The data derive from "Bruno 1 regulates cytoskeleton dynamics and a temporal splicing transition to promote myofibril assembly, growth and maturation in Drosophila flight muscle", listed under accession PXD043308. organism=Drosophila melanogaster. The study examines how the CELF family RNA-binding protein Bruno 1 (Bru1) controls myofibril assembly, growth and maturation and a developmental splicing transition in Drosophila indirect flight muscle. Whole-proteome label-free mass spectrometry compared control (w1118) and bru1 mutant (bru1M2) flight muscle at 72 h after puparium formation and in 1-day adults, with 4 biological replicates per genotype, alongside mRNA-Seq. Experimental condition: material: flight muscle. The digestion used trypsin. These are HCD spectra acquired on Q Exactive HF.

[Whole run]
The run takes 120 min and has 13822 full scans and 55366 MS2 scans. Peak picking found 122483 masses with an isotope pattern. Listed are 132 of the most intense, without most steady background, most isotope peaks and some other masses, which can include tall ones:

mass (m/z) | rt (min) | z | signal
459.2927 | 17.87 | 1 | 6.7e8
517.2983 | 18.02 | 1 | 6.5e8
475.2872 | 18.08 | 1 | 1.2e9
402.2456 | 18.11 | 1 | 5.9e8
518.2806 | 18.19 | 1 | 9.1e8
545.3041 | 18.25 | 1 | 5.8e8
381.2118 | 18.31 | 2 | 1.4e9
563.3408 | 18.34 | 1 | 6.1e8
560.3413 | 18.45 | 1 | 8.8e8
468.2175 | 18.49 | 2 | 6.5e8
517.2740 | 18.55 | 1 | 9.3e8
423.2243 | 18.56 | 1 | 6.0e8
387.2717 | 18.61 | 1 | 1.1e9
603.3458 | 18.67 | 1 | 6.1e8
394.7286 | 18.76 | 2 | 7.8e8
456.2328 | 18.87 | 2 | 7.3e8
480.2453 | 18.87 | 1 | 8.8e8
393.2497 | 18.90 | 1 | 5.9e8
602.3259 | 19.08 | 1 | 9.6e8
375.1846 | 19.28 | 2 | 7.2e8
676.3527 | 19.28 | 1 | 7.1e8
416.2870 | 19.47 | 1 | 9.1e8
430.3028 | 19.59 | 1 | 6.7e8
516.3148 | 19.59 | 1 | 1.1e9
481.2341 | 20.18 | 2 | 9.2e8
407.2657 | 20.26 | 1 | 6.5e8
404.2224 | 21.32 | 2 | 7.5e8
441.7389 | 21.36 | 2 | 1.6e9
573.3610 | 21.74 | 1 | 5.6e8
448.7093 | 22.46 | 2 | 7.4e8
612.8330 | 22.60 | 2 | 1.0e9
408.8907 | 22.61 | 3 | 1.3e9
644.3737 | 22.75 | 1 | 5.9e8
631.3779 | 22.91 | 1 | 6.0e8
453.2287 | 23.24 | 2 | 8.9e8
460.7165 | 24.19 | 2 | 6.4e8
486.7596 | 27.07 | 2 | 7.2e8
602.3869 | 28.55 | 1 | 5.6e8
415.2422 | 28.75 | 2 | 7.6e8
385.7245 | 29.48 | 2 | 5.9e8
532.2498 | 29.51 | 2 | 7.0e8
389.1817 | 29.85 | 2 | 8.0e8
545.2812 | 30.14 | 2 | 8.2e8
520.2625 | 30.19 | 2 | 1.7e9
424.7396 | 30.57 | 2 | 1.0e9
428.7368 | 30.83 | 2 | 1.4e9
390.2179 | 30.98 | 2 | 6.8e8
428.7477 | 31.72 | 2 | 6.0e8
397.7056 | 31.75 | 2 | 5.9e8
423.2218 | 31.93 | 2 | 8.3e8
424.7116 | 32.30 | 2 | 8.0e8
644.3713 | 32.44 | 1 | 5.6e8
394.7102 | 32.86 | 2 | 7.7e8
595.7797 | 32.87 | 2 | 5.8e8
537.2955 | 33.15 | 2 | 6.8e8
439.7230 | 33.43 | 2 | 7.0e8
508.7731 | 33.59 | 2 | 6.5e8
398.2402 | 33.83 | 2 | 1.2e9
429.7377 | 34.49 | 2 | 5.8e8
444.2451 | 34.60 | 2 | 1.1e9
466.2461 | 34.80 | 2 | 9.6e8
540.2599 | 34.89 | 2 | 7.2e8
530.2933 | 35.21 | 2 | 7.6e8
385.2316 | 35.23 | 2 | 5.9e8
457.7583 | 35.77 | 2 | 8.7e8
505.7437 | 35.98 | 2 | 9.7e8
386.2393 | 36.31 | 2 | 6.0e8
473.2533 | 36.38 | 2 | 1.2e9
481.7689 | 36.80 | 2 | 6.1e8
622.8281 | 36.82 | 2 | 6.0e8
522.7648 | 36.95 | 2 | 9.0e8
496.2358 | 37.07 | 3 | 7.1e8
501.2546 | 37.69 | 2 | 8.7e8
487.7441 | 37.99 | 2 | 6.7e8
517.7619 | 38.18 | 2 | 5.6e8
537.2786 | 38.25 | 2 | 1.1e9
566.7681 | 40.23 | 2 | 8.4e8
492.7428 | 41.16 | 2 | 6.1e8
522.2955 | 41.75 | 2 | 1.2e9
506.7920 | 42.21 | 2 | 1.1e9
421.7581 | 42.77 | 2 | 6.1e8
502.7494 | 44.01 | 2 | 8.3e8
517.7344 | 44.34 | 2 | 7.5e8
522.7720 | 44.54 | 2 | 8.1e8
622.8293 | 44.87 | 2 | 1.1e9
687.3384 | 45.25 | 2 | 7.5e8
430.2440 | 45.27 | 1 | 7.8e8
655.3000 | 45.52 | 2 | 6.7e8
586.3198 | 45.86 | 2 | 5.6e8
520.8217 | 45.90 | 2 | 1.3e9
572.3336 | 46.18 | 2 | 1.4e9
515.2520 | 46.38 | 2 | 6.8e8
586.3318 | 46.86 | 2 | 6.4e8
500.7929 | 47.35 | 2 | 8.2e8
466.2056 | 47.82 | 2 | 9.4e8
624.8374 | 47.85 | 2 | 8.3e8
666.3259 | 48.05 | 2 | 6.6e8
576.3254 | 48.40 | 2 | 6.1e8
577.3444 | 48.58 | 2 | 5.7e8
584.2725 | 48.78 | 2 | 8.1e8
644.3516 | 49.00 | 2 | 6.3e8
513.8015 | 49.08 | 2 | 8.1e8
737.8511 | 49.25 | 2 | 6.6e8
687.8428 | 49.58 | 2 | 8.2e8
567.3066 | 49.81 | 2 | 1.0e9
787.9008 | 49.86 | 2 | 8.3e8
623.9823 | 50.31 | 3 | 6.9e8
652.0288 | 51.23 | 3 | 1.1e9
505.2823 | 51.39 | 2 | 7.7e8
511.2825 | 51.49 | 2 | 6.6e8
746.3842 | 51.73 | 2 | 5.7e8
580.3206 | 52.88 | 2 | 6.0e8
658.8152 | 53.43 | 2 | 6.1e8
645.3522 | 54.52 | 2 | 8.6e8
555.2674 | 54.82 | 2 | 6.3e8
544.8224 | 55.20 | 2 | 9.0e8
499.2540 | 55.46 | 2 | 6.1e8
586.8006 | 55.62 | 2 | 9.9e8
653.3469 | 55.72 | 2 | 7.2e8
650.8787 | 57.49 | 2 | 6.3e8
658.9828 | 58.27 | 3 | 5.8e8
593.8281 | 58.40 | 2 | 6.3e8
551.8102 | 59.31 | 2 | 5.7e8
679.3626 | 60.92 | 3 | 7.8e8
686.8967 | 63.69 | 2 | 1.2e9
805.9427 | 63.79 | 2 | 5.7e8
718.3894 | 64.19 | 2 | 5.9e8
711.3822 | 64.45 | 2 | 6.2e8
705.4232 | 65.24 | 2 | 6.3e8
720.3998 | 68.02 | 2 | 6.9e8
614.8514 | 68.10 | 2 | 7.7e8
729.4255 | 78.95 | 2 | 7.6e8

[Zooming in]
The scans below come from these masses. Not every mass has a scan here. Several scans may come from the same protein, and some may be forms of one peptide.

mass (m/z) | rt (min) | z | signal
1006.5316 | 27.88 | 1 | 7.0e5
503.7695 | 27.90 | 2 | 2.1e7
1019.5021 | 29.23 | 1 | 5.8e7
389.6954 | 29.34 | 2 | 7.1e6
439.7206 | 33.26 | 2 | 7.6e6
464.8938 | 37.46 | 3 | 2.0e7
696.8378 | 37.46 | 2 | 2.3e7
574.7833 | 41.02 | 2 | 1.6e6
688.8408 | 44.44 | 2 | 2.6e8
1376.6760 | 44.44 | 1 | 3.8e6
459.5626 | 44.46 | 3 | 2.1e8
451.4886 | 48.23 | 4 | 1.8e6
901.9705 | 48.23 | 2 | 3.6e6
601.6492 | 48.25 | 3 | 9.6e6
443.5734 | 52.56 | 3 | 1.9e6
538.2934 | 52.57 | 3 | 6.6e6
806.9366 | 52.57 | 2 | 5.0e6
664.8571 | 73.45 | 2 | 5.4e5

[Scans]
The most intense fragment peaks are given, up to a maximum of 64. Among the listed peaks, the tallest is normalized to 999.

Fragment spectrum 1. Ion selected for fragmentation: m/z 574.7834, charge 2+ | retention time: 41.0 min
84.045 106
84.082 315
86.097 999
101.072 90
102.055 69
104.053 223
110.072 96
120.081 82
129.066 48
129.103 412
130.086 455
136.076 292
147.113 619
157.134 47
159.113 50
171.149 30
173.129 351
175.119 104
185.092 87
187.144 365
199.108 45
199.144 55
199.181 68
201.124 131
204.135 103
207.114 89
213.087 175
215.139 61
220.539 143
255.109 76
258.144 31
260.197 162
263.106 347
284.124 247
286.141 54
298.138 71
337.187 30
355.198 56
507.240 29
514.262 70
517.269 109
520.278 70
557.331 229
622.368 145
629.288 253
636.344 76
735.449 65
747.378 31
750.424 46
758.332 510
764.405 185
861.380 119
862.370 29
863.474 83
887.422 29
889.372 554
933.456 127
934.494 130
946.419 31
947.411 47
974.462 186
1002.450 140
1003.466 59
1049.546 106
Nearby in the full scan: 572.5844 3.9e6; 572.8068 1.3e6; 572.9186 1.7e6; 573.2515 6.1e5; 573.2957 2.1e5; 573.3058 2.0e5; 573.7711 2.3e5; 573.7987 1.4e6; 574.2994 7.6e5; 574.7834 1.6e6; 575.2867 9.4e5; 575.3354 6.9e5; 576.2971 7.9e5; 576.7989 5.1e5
Ions assigned:
147.113 y1 +K
260.197 y2 +I
520.278 y4 +EM
517.269 y8^2
514.262 b4
629.288 b5 +D
758.332 b6 +E
889.372 b7 +M
1002.450 b8 +I
129.103 y1-H2O
130.086 y1-NH3
255.109 b2-NH3
861.380 a7
974.462 a8
84.045 imm(E-H2O)
84.082 imm(K-NH3)
86.097 imm(L/I)
102.055 imm(E)
104.053 imm(M)
Peptide: DRLEDEMIK
Conf.: confident
Alternative assignments: -
Source protein: a variant or close relative of Tropomyosin-1, isoforms 33/34 (Tm1, P49455)

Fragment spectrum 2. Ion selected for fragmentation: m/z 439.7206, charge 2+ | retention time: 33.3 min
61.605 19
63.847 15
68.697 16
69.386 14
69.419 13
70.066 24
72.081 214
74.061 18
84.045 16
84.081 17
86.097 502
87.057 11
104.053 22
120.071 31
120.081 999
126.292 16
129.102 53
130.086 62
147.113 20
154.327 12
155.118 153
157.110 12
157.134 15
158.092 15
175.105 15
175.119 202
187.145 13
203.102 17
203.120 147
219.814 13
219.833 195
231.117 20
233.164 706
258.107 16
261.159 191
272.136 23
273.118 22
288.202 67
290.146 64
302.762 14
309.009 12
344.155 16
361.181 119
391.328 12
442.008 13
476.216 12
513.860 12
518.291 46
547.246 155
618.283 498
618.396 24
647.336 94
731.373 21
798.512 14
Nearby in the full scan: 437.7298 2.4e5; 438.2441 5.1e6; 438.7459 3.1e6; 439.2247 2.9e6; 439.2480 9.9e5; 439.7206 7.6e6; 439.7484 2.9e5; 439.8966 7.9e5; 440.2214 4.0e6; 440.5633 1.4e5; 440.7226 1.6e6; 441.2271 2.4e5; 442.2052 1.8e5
Ions assigned:
175.119 y1 +R
290.146 y2 +D
361.181 y3 +A
547.246 y5 +GE
618.283 y6 +A
731.373 y7 +L
261.159 b2 +FL
157.110 y1-H2O
158.092 y1-NH3
272.136 y2-H2O
273.118 y2-NH3
344.155 y3-NH3
233.164 a2
258.107 int(AGE)
84.045 imm(E-H2O)
86.097 imm(L/I)
120.081 imm(F)
Peptide: FLAGEADR
Conf.: confident
Alternative assignments: -
Source protein: a variant or close relative of Tropomyosin-1, isoforms 33/34 (Tm1, P49455)

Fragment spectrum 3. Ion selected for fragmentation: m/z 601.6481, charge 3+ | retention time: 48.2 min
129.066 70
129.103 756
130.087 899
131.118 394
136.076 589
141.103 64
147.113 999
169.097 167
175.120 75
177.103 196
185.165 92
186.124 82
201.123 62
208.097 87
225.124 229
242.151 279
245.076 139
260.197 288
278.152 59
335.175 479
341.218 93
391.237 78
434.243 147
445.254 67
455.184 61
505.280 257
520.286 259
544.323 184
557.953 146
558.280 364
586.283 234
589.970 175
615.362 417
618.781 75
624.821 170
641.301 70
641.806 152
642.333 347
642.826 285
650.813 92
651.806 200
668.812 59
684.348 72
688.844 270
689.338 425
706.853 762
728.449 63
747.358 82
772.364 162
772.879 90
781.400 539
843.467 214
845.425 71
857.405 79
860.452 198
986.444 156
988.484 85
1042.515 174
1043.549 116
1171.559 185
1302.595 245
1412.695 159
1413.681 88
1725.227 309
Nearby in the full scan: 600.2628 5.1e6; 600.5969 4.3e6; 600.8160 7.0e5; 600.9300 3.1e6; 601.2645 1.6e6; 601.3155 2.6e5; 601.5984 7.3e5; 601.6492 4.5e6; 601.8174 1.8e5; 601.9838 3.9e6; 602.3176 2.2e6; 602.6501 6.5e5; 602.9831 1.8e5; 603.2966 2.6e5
Compared with scan 1, the neutral mass is about 654.37 Da heavier. The peaks in common include that scan's y1, y2 and y4. Moved by the same mass: scan 1's b6 to 1412.695 (b11 here).
Ions assigned:
147.113 y1 +K
260.197 y2 +I
391.237 y3 +M
520.286 y4 +E
688.844 y11^2
781.400 y12^2 +K(cam)
845.425 y13^2 +Q
242.151 b2 +LQ
642.333 b10^2
1412.695 b11 +E
706.853 b11^2
772.364 b12^2 +M
129.103 y1-H2O
130.087 y1-NH3
772.879 y12-NH3^2
225.124 b2-NH3
Peptide: LQK(cam)EVDRLEDEMIK
Conf.: likely
Alternative assignments: -
Source protein: a variant or close relative of Tropomyosin-1, isoforms 33/34 (Tm1, P49455), if the peptide is right

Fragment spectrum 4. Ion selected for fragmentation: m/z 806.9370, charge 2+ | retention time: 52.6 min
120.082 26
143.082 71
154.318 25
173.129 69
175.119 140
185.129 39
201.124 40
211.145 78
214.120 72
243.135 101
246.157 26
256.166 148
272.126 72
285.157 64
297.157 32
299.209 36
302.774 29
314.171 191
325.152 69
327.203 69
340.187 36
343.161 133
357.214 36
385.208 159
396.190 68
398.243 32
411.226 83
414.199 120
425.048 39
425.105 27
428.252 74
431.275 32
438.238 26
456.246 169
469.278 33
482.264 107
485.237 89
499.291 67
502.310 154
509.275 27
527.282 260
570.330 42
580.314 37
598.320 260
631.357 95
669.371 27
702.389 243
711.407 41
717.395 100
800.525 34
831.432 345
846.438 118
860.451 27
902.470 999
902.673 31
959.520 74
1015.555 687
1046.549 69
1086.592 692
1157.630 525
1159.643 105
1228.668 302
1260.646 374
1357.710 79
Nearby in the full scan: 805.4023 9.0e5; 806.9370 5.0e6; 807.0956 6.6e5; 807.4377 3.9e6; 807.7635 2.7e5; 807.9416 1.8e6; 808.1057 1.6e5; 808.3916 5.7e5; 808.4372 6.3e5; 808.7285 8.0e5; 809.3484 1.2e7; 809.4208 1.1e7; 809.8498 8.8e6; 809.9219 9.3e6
Ions assigned:
175.119 y1 +R
246.157 y2 +A
431.275 y3 +K(cam)
502.310 y4 +A
631.357 y5 +E
702.389 y6 +A
831.432 y7 +E
902.470 y8 +A
1015.555 y9 +I
1086.592 y10 +A
1157.630 y11 +A
1228.668 y12 +A
1357.710 y13 +E
143.082 b2 +AA
256.166 b3 +L
385.208 b4 +E
456.246 b5 +A
527.282 b6 +A
598.320 b7 +A
711.407 b8 +I
438.238 b5-H2O
509.275 b6-H2O
580.314 b7-H2O
357.214 a4
428.252 a5
499.291 a6
570.330 a7
185.129 int(AL)
214.120 int(AAA)
243.135 int(LE)
272.126 int(EAA)
314.171 int(ALE)
327.203 int(AAAI)
343.161 int(EAAA)
Peptide: AALEAAAIAEAEAK(cam)AR
Conf.: probable
Alternative assignments: -
Source protein: a variant or close relative of Tropomyosin-1, isoforms 33/34 (Tm1, P49455)

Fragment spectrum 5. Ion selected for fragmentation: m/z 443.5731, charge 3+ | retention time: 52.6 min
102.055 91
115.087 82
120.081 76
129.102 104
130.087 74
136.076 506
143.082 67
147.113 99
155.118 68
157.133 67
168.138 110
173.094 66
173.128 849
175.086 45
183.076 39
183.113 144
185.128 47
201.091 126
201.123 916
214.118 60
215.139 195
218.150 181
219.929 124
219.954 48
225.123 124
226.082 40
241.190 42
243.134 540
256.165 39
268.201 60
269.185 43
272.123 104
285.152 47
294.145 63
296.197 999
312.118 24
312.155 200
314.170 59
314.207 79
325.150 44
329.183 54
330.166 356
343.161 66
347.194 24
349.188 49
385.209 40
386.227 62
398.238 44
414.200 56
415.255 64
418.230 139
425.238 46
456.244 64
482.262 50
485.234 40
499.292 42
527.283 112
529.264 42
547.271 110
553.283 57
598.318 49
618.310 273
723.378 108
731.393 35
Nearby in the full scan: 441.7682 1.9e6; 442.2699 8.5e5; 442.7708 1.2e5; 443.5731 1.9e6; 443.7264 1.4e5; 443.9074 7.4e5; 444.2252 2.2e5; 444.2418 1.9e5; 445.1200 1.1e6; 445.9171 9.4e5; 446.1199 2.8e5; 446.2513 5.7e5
Against scan 4, this peptide measures about 284.16 Da lighter. The peaks in common include scan 4's b2, b3, b4, b5, b6 and b7. Shifted by that mass: that scan's y3 to 147.113 (y1 here), y4 to 218.150 (y2 here), y5 to 347.194 (y3 here), y6 to 418.230 (y4 here), y7 to 547.271 (y5 here).
Ions assigned:
147.113 y1 +K
218.150 y2 +A
347.194 y3 +E
418.230 y4 +A
547.271 y5 +E
618.310 y6 +A
731.393 y7 +I
143.082 b2 +AA
256.165 b3 +L
385.209 b4 +E
456.244 b5 +A
527.283 b6 +A
598.318 b7 +A
129.102 y1-H2O
130.087 y1-NH3
201.123 y2-NH3
329.183 y3-H2O
330.166 y3-NH3
529.264 y5-H2O
115.087 a2
214.118 int(AAA)
272.123 int(EAA)
314.170 int(ALE)
343.161 int(EAAA)
102.055 imm(E)
Peptide: AALEAAAIAEAEAK
Conf.: confident
Alternative assignments: -
Source protein: a variant or close relative of Tropomyosin-1, isoforms 33/34 (Tm1, P49455)

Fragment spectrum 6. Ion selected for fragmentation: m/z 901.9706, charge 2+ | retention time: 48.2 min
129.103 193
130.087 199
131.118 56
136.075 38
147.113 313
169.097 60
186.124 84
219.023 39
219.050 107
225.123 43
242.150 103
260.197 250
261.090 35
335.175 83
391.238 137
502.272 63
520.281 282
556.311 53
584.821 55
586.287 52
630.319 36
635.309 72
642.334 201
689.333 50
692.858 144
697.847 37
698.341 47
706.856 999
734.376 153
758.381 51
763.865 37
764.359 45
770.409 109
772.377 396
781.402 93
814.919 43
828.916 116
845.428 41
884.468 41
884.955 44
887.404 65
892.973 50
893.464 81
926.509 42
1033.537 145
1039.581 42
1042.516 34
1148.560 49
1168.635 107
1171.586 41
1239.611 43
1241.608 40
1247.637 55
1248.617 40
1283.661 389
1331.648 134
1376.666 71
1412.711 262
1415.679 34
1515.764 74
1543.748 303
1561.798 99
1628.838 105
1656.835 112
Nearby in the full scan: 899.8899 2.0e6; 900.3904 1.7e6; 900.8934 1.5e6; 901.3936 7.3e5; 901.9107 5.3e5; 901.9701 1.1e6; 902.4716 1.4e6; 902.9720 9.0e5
Relative to scan 1, this peptide measures about 654.37 Da heavier. Shared peaks include scan 1's y1, y2 and y4. Moved by the same mass: scan 1's b4 to 1168.635 (b9 here), b5 to 1283.661 (b10 here), b6 to 1412.711 (b11 here), b7 to 1543.748 (b12 here), b8 to 1656.835 (b13 here).
Ions assigned:
147.113 y1 +K
260.197 y2 +I
391.238 y3 +M
520.281 y4 +E
635.309 y5 +D
764.359 y6 +E
1033.537 y8 +RL
1148.560 y9 +D
1247.637 y10 +V
1376.666 y11 +E
1561.798 y12 +K(cam)
781.402 y12^2
845.428 y13^2 +Q
242.150 b2 +LQ
556.311 b4 +K(cam)E
770.409 b6 +VD
926.509 b7 +R
1039.581 b8 +L
1168.635 b9 +E
584.821 b9^2
1283.661 b10 +D
642.334 b10^2
1412.711 b11 +E
706.856 b11^2
1543.748 b12 +M
772.377 b12^2
1656.835 b13 +I
828.916 b13^2
129.103 y1-H2O
130.087 y1-NH3
502.272 y4-H2O
225.123 b2-NH3
697.847 b11-H2O^2
698.341 b11-NH3^2
763.865 b12-NH3^2
1628.838 a13
892.973 parent-H2O^2
893.464 parent-NH3^2
261.090 int(EM)
Peptide: LQK(cam)EVDRLEDEMIK
Conf.: probable
Alternative assignments: -
Source protein: a variant or close relative of Tropomyosin-1, isoforms 33/34 (Tm1, P49455)

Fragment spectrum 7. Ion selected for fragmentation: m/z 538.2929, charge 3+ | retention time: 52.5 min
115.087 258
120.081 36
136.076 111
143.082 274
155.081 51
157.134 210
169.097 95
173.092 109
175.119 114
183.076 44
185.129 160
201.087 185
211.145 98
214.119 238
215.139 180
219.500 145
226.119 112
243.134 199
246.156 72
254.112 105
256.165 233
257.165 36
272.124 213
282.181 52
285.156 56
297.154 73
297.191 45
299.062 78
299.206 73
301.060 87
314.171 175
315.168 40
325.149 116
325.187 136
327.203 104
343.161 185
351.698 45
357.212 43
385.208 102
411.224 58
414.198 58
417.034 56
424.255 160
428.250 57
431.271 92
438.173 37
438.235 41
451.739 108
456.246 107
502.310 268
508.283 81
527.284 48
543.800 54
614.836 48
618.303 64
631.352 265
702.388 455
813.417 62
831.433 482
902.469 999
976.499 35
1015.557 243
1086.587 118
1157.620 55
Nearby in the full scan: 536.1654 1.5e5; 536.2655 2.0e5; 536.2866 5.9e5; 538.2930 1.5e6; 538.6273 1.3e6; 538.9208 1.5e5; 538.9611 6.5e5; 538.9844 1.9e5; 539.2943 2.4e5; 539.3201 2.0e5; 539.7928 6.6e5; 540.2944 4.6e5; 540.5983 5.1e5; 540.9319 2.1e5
Same neutral mass as scan 4, at another charge and at about the same time. The peaks in common include scan 4's y4, y5, y6, y7, y8, y9, y10 and y11.
Ions assigned:
175.119 y1 +R
246.156 y2 +A
431.271 y3 +K(cam)
502.310 y4 +A
631.352 y5 +E
702.388 y6 +A
351.698 y6^2
831.433 y7 +E
902.469 y8 +A
451.739 y8^2
1015.557 y9 +I
508.283 y9^2
1086.587 y10 +A
543.800 y10^2
1157.620 y11 +A
614.836 y12^2 +A
143.082 b2 +AA
256.165 b3 +L
385.208 b4 +E
456.246 b5 +A
527.284 b6 +A
813.417 y7-H2O
438.235 b5-H2O
115.087 a2
357.212 a4
428.250 a5
157.134 int(AL-CO)
173.092 int(EA-CO)
183.076 int(EA-H2O)
185.129 int(AL)
201.087 int(EA)
214.119 int(AAA)
215.139 int(LE-CO)
243.134 int(LE)
254.112 int(EAA-H2O)
272.124 int(EAA)
314.171 int(ALE)
327.203 int(AAAI)
343.161 int(EAAA)
Peptide: AALEAAAIAEAEAK(cam)AR
Conf.: probable
Alternative assignments: -
Source protein: a variant or close relative of Tropomyosin-1, isoforms 33/34 (Tm1, P49455)

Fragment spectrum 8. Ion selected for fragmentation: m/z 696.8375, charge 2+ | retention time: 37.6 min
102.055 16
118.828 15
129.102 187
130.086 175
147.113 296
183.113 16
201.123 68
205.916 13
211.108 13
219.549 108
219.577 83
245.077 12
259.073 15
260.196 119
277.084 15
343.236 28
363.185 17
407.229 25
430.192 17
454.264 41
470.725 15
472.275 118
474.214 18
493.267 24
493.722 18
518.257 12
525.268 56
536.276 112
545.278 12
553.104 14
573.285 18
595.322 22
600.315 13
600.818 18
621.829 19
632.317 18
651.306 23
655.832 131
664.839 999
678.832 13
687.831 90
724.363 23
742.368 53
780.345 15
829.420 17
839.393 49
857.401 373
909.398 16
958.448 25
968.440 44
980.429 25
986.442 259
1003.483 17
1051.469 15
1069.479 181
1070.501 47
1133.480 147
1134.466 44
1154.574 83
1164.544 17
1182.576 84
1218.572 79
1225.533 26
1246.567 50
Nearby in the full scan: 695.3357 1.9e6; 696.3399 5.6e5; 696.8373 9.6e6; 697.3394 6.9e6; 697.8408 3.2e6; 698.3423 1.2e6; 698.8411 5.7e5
Relative to scan 1, the neutral mass is about 244.11 Da heavier. Recurring here: that scan's y1 and y2. Shifted by that mass: that scan's b7 to 1133.480 (b9 here), b8 to 1246.567 (b10 here).
Ions assigned:
147.113 y1 +K
260.196 y2 +I
407.229 y3 +M(ox)
536.276 y4 +E
651.306 y5 +D
780.345 y6 +E
525.268 y8^2 +RL
1164.544 y9 +D
632.317 y10^2 +V
742.368 b6
857.401 b7 +D
986.442 b8 +E
493.722 b8^2
1133.480 b9 +M(ox)
1246.567 b10 +I
129.102 y1-H2O
130.086 y1-NH3
343.236 y3-CH4SO
472.275 y4-CH4SO
518.257 y4-H2O
493.267 y8-CH4SO^2
600.315 y10-CH4SO^2
211.108 b2-H2O
595.322 b5-H2O
724.363 b6-H2O
839.393 b7-H2O
968.440 b8-H2O
1069.479 b9-CH4SO
102.055 a1
201.123 a2
958.448 a8
1218.572 a10
664.839 parent-CH4SO^2
687.831 parent-H2O^2
245.077 int(ED)
259.073 int(EM(ox)-H2O)
277.084 int(EM(ox))
600.818 y10-CH4SO^2 isotope
Peptide: EVDRLEDEM(ox)IK
Conf.: confident
Alternative assignments: -
Source protein: a variant or close relative of Tropomyosin-1, isoforms 33/34 (Tm1, P49455)

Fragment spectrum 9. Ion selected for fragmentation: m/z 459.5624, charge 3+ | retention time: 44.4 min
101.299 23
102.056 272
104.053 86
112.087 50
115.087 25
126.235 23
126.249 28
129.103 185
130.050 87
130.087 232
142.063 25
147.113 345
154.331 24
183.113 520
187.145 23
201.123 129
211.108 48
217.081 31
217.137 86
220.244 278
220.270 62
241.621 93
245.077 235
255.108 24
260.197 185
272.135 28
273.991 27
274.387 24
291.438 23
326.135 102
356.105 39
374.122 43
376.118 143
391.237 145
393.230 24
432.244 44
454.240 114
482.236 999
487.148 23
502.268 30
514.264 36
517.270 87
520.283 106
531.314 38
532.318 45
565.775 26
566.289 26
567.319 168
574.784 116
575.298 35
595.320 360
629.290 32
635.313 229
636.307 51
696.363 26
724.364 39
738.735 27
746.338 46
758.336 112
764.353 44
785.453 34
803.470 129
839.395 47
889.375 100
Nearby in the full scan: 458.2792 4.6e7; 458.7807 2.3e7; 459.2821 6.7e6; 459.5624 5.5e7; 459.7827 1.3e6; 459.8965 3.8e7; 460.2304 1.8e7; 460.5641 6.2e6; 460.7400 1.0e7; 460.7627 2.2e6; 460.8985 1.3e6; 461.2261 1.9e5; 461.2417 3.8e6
Compared with scan 8, the neutral mass is about 16.00 Da lighter. The peaks in common include that scan's y1 and y2. Shifted by that mass, divided by the ion's charge: that scan's y3 to 391.237, y4 to 520.283, y5 to 635.313, y6 to 764.353, y8^2 to 517.270.
Ions assigned:
147.113 y1 +K
260.197 y2 +I
391.237 y3 +M
520.283 y4 +E
635.313 y5 +D
764.353 y6 +E
517.270 y8^2 +RL
574.784 y9^2 +D
129.103 y1-H2O
130.087 y1-NH3
502.268 y4-H2O
746.338 y6-H2O
565.775 y9-H2O^2
211.108 b2-H2O
326.135 b3-H2O
482.236 b4-H2O
241.621 b4-H2O^2
595.320 b5-H2O
724.364 b6-H2O
839.395 b7-H2O
102.056 a1
201.123 a2
217.081 int(ED-CO)
245.077 int(ED)
272.135 int(DR)
374.122 int(EDE)
376.118 int(DEM)
514.264 int(DRLE)
104.053 imm(M)
112.087 imm(R-NH3)
Peptide: EVDRLEDEMIK
Conf.: confident
Alternative assignments: -
Source protein: a variant or close relative of Tropomyosin-1, isoforms 33/34 (Tm1, P49455)

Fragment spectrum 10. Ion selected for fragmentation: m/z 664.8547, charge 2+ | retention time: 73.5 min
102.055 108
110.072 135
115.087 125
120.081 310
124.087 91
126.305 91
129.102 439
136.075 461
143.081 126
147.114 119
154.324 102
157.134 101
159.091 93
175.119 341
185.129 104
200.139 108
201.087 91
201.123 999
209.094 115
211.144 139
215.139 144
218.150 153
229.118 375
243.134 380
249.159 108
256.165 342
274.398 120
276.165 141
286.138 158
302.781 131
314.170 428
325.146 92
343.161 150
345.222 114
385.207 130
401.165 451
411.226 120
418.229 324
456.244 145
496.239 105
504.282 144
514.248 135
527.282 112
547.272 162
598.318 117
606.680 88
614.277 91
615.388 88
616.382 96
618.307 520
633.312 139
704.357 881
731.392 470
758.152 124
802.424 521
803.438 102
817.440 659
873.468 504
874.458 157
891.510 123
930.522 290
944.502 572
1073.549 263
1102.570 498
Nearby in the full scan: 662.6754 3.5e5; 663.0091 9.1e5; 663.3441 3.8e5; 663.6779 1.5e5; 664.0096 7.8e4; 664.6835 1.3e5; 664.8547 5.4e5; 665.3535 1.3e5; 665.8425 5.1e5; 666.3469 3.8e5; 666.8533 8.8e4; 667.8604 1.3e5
The same neutral mass as scan 5, in a different charge state, but 21 min later. Shared peaks include that scan's b6, b7, y1, y2, y4, y5, y6 and y7.
Ions assigned:
147.114 y1 +K
218.150 y2 +A
418.229 y4 +AE
547.272 y5 +E
618.307 y6 +A
731.392 y7 +I
802.424 y8 +A
873.468 y9 +A
944.502 y10 +A
1073.549 y11 +E
143.081 b2 +AA
256.165 b3 +L
385.207 b4 +E
456.244 b5 +A
527.282 b6 +A
598.318 b7 +A
129.102 y1-H2O
200.139 y2-H2O
201.123 y2-NH3
115.087 a2
314.170 int(ALE)
343.161 int(EAAA)
102.055 imm(E)
Peptide: AALEAAAIAEAEAK
Conf.: confident
Alternative assignments: -
Source protein: a variant or close relative of Tropomyosin-1, isoforms 33/34 (Tm1, P49455)
Apparently also in the isolation window: DLGDLLAEVETR, 2+, precursor 665.85. Ions: y1 175.119, b2 229.118, y2 276.165, b3 286.138, b4 401.165, b5 514.248, y6 704.357, y7 817.440, y8 930.522, y10 1102.570

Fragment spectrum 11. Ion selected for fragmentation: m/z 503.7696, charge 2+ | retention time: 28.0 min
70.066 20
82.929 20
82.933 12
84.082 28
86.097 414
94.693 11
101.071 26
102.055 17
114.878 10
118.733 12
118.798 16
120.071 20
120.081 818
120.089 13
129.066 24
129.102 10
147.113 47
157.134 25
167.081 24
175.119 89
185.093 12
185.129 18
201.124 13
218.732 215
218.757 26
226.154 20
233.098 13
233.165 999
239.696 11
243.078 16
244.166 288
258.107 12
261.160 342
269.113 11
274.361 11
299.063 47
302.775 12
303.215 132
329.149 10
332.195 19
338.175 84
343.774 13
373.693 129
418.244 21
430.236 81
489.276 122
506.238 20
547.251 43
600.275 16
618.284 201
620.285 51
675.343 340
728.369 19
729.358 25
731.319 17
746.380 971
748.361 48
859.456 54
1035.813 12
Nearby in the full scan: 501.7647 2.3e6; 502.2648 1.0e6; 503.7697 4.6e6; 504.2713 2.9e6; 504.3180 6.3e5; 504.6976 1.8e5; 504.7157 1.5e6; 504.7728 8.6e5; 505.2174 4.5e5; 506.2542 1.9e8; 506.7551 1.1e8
Relative to scan 2, the neutral mass is about 128.10 Da heavier. Recurring here: that scan's b2. Shifted by that mass: scan 2's y1 to 303.215 (y2 here), y2 to 418.244 (y3 here), y3 to 489.276 (y4 here), y5 to 675.343 (y6 here), y6 to 746.380 (y7 here).
Ions assigned:
147.113 y1 +K
303.215 y2 +R
418.244 y3 +D
489.276 y4 +A
675.343 y6 +GE
338.175 y6^2
746.380 y7 +A
373.693 y7^2
859.456 y8 +L
430.236 y8^2
261.160 b2 +FL
332.195 b3 +A
129.102 y1-H2O
728.369 y7-H2O
729.358 y7-NH3
233.165 a2
101.071 int(AG-CO)
129.066 int(AG)
157.134 int(LA-CO)
185.129 int(LA)
258.107 int(AGE)
84.082 imm(K-NH3)
86.097 imm(L/I)
102.055 imm(E)
120.081 imm(F)
Peptide: FLAGEADRK
Conf.: confident
Alternative assignments: -
Source protein: a variant or close relative of Tropomyosin-1, isoforms 33/34 (Tm1, P49455)

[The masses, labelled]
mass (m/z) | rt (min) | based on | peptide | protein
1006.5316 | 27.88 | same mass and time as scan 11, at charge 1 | FLAGEADRK | a variant or close relative of Tm1
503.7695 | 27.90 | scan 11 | FLAGEADRK | a variant or close relative of Tm1
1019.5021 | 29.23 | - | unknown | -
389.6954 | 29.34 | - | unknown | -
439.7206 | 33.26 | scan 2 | FLAGEADR | a variant or close relative of Tm1
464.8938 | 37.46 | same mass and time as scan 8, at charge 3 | EVDRLEDEM(ox)IK | a variant or close relative of Tm1
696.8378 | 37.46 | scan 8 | EVDRLEDEM(ox)IK | a variant or close relative of Tm1
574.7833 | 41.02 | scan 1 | DRLEDEMIK | a variant or close relative of Tm1
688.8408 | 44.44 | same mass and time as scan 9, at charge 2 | EVDRLEDEMIK | a variant or close relative of Tm1
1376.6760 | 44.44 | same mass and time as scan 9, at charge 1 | EVDRLEDEMIK | a variant or close relative of Tm1
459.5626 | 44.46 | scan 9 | EVDRLEDEMIK | a variant or close relative of Tm1
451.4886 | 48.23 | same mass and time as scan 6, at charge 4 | LQK(cam)EVDRLEDEMIK | a variant or close relative of Tm1
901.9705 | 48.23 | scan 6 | LQK(cam)EVDRLEDEMIK | a variant or close relative of Tm1
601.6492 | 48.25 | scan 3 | LQK(cam)EVDRLEDEMIK (uncertain) | a variant or close relative of Tm1, if the peptide is right
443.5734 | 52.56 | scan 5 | AALEAAAIAEAEAK | a variant or close relative of Tm1
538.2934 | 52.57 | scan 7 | AALEAAAIAEAEAK(cam)AR | a variant or close relative of Tm1
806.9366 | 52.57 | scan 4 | AALEAAAIAEAEAK(cam)AR | a variant or close relative of Tm1
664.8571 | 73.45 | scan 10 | AALEAAAIAEAEAK | a variant or close relative of Tm1

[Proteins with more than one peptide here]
- Scans 1, 2, 4, 5, 6, 7, 8, 9, 10 and 11: 7 peptides of Tropomyosin-1, isoforms 33/34 (Tm1, P49455) or of its close relatives. Scan 3 may belong here too.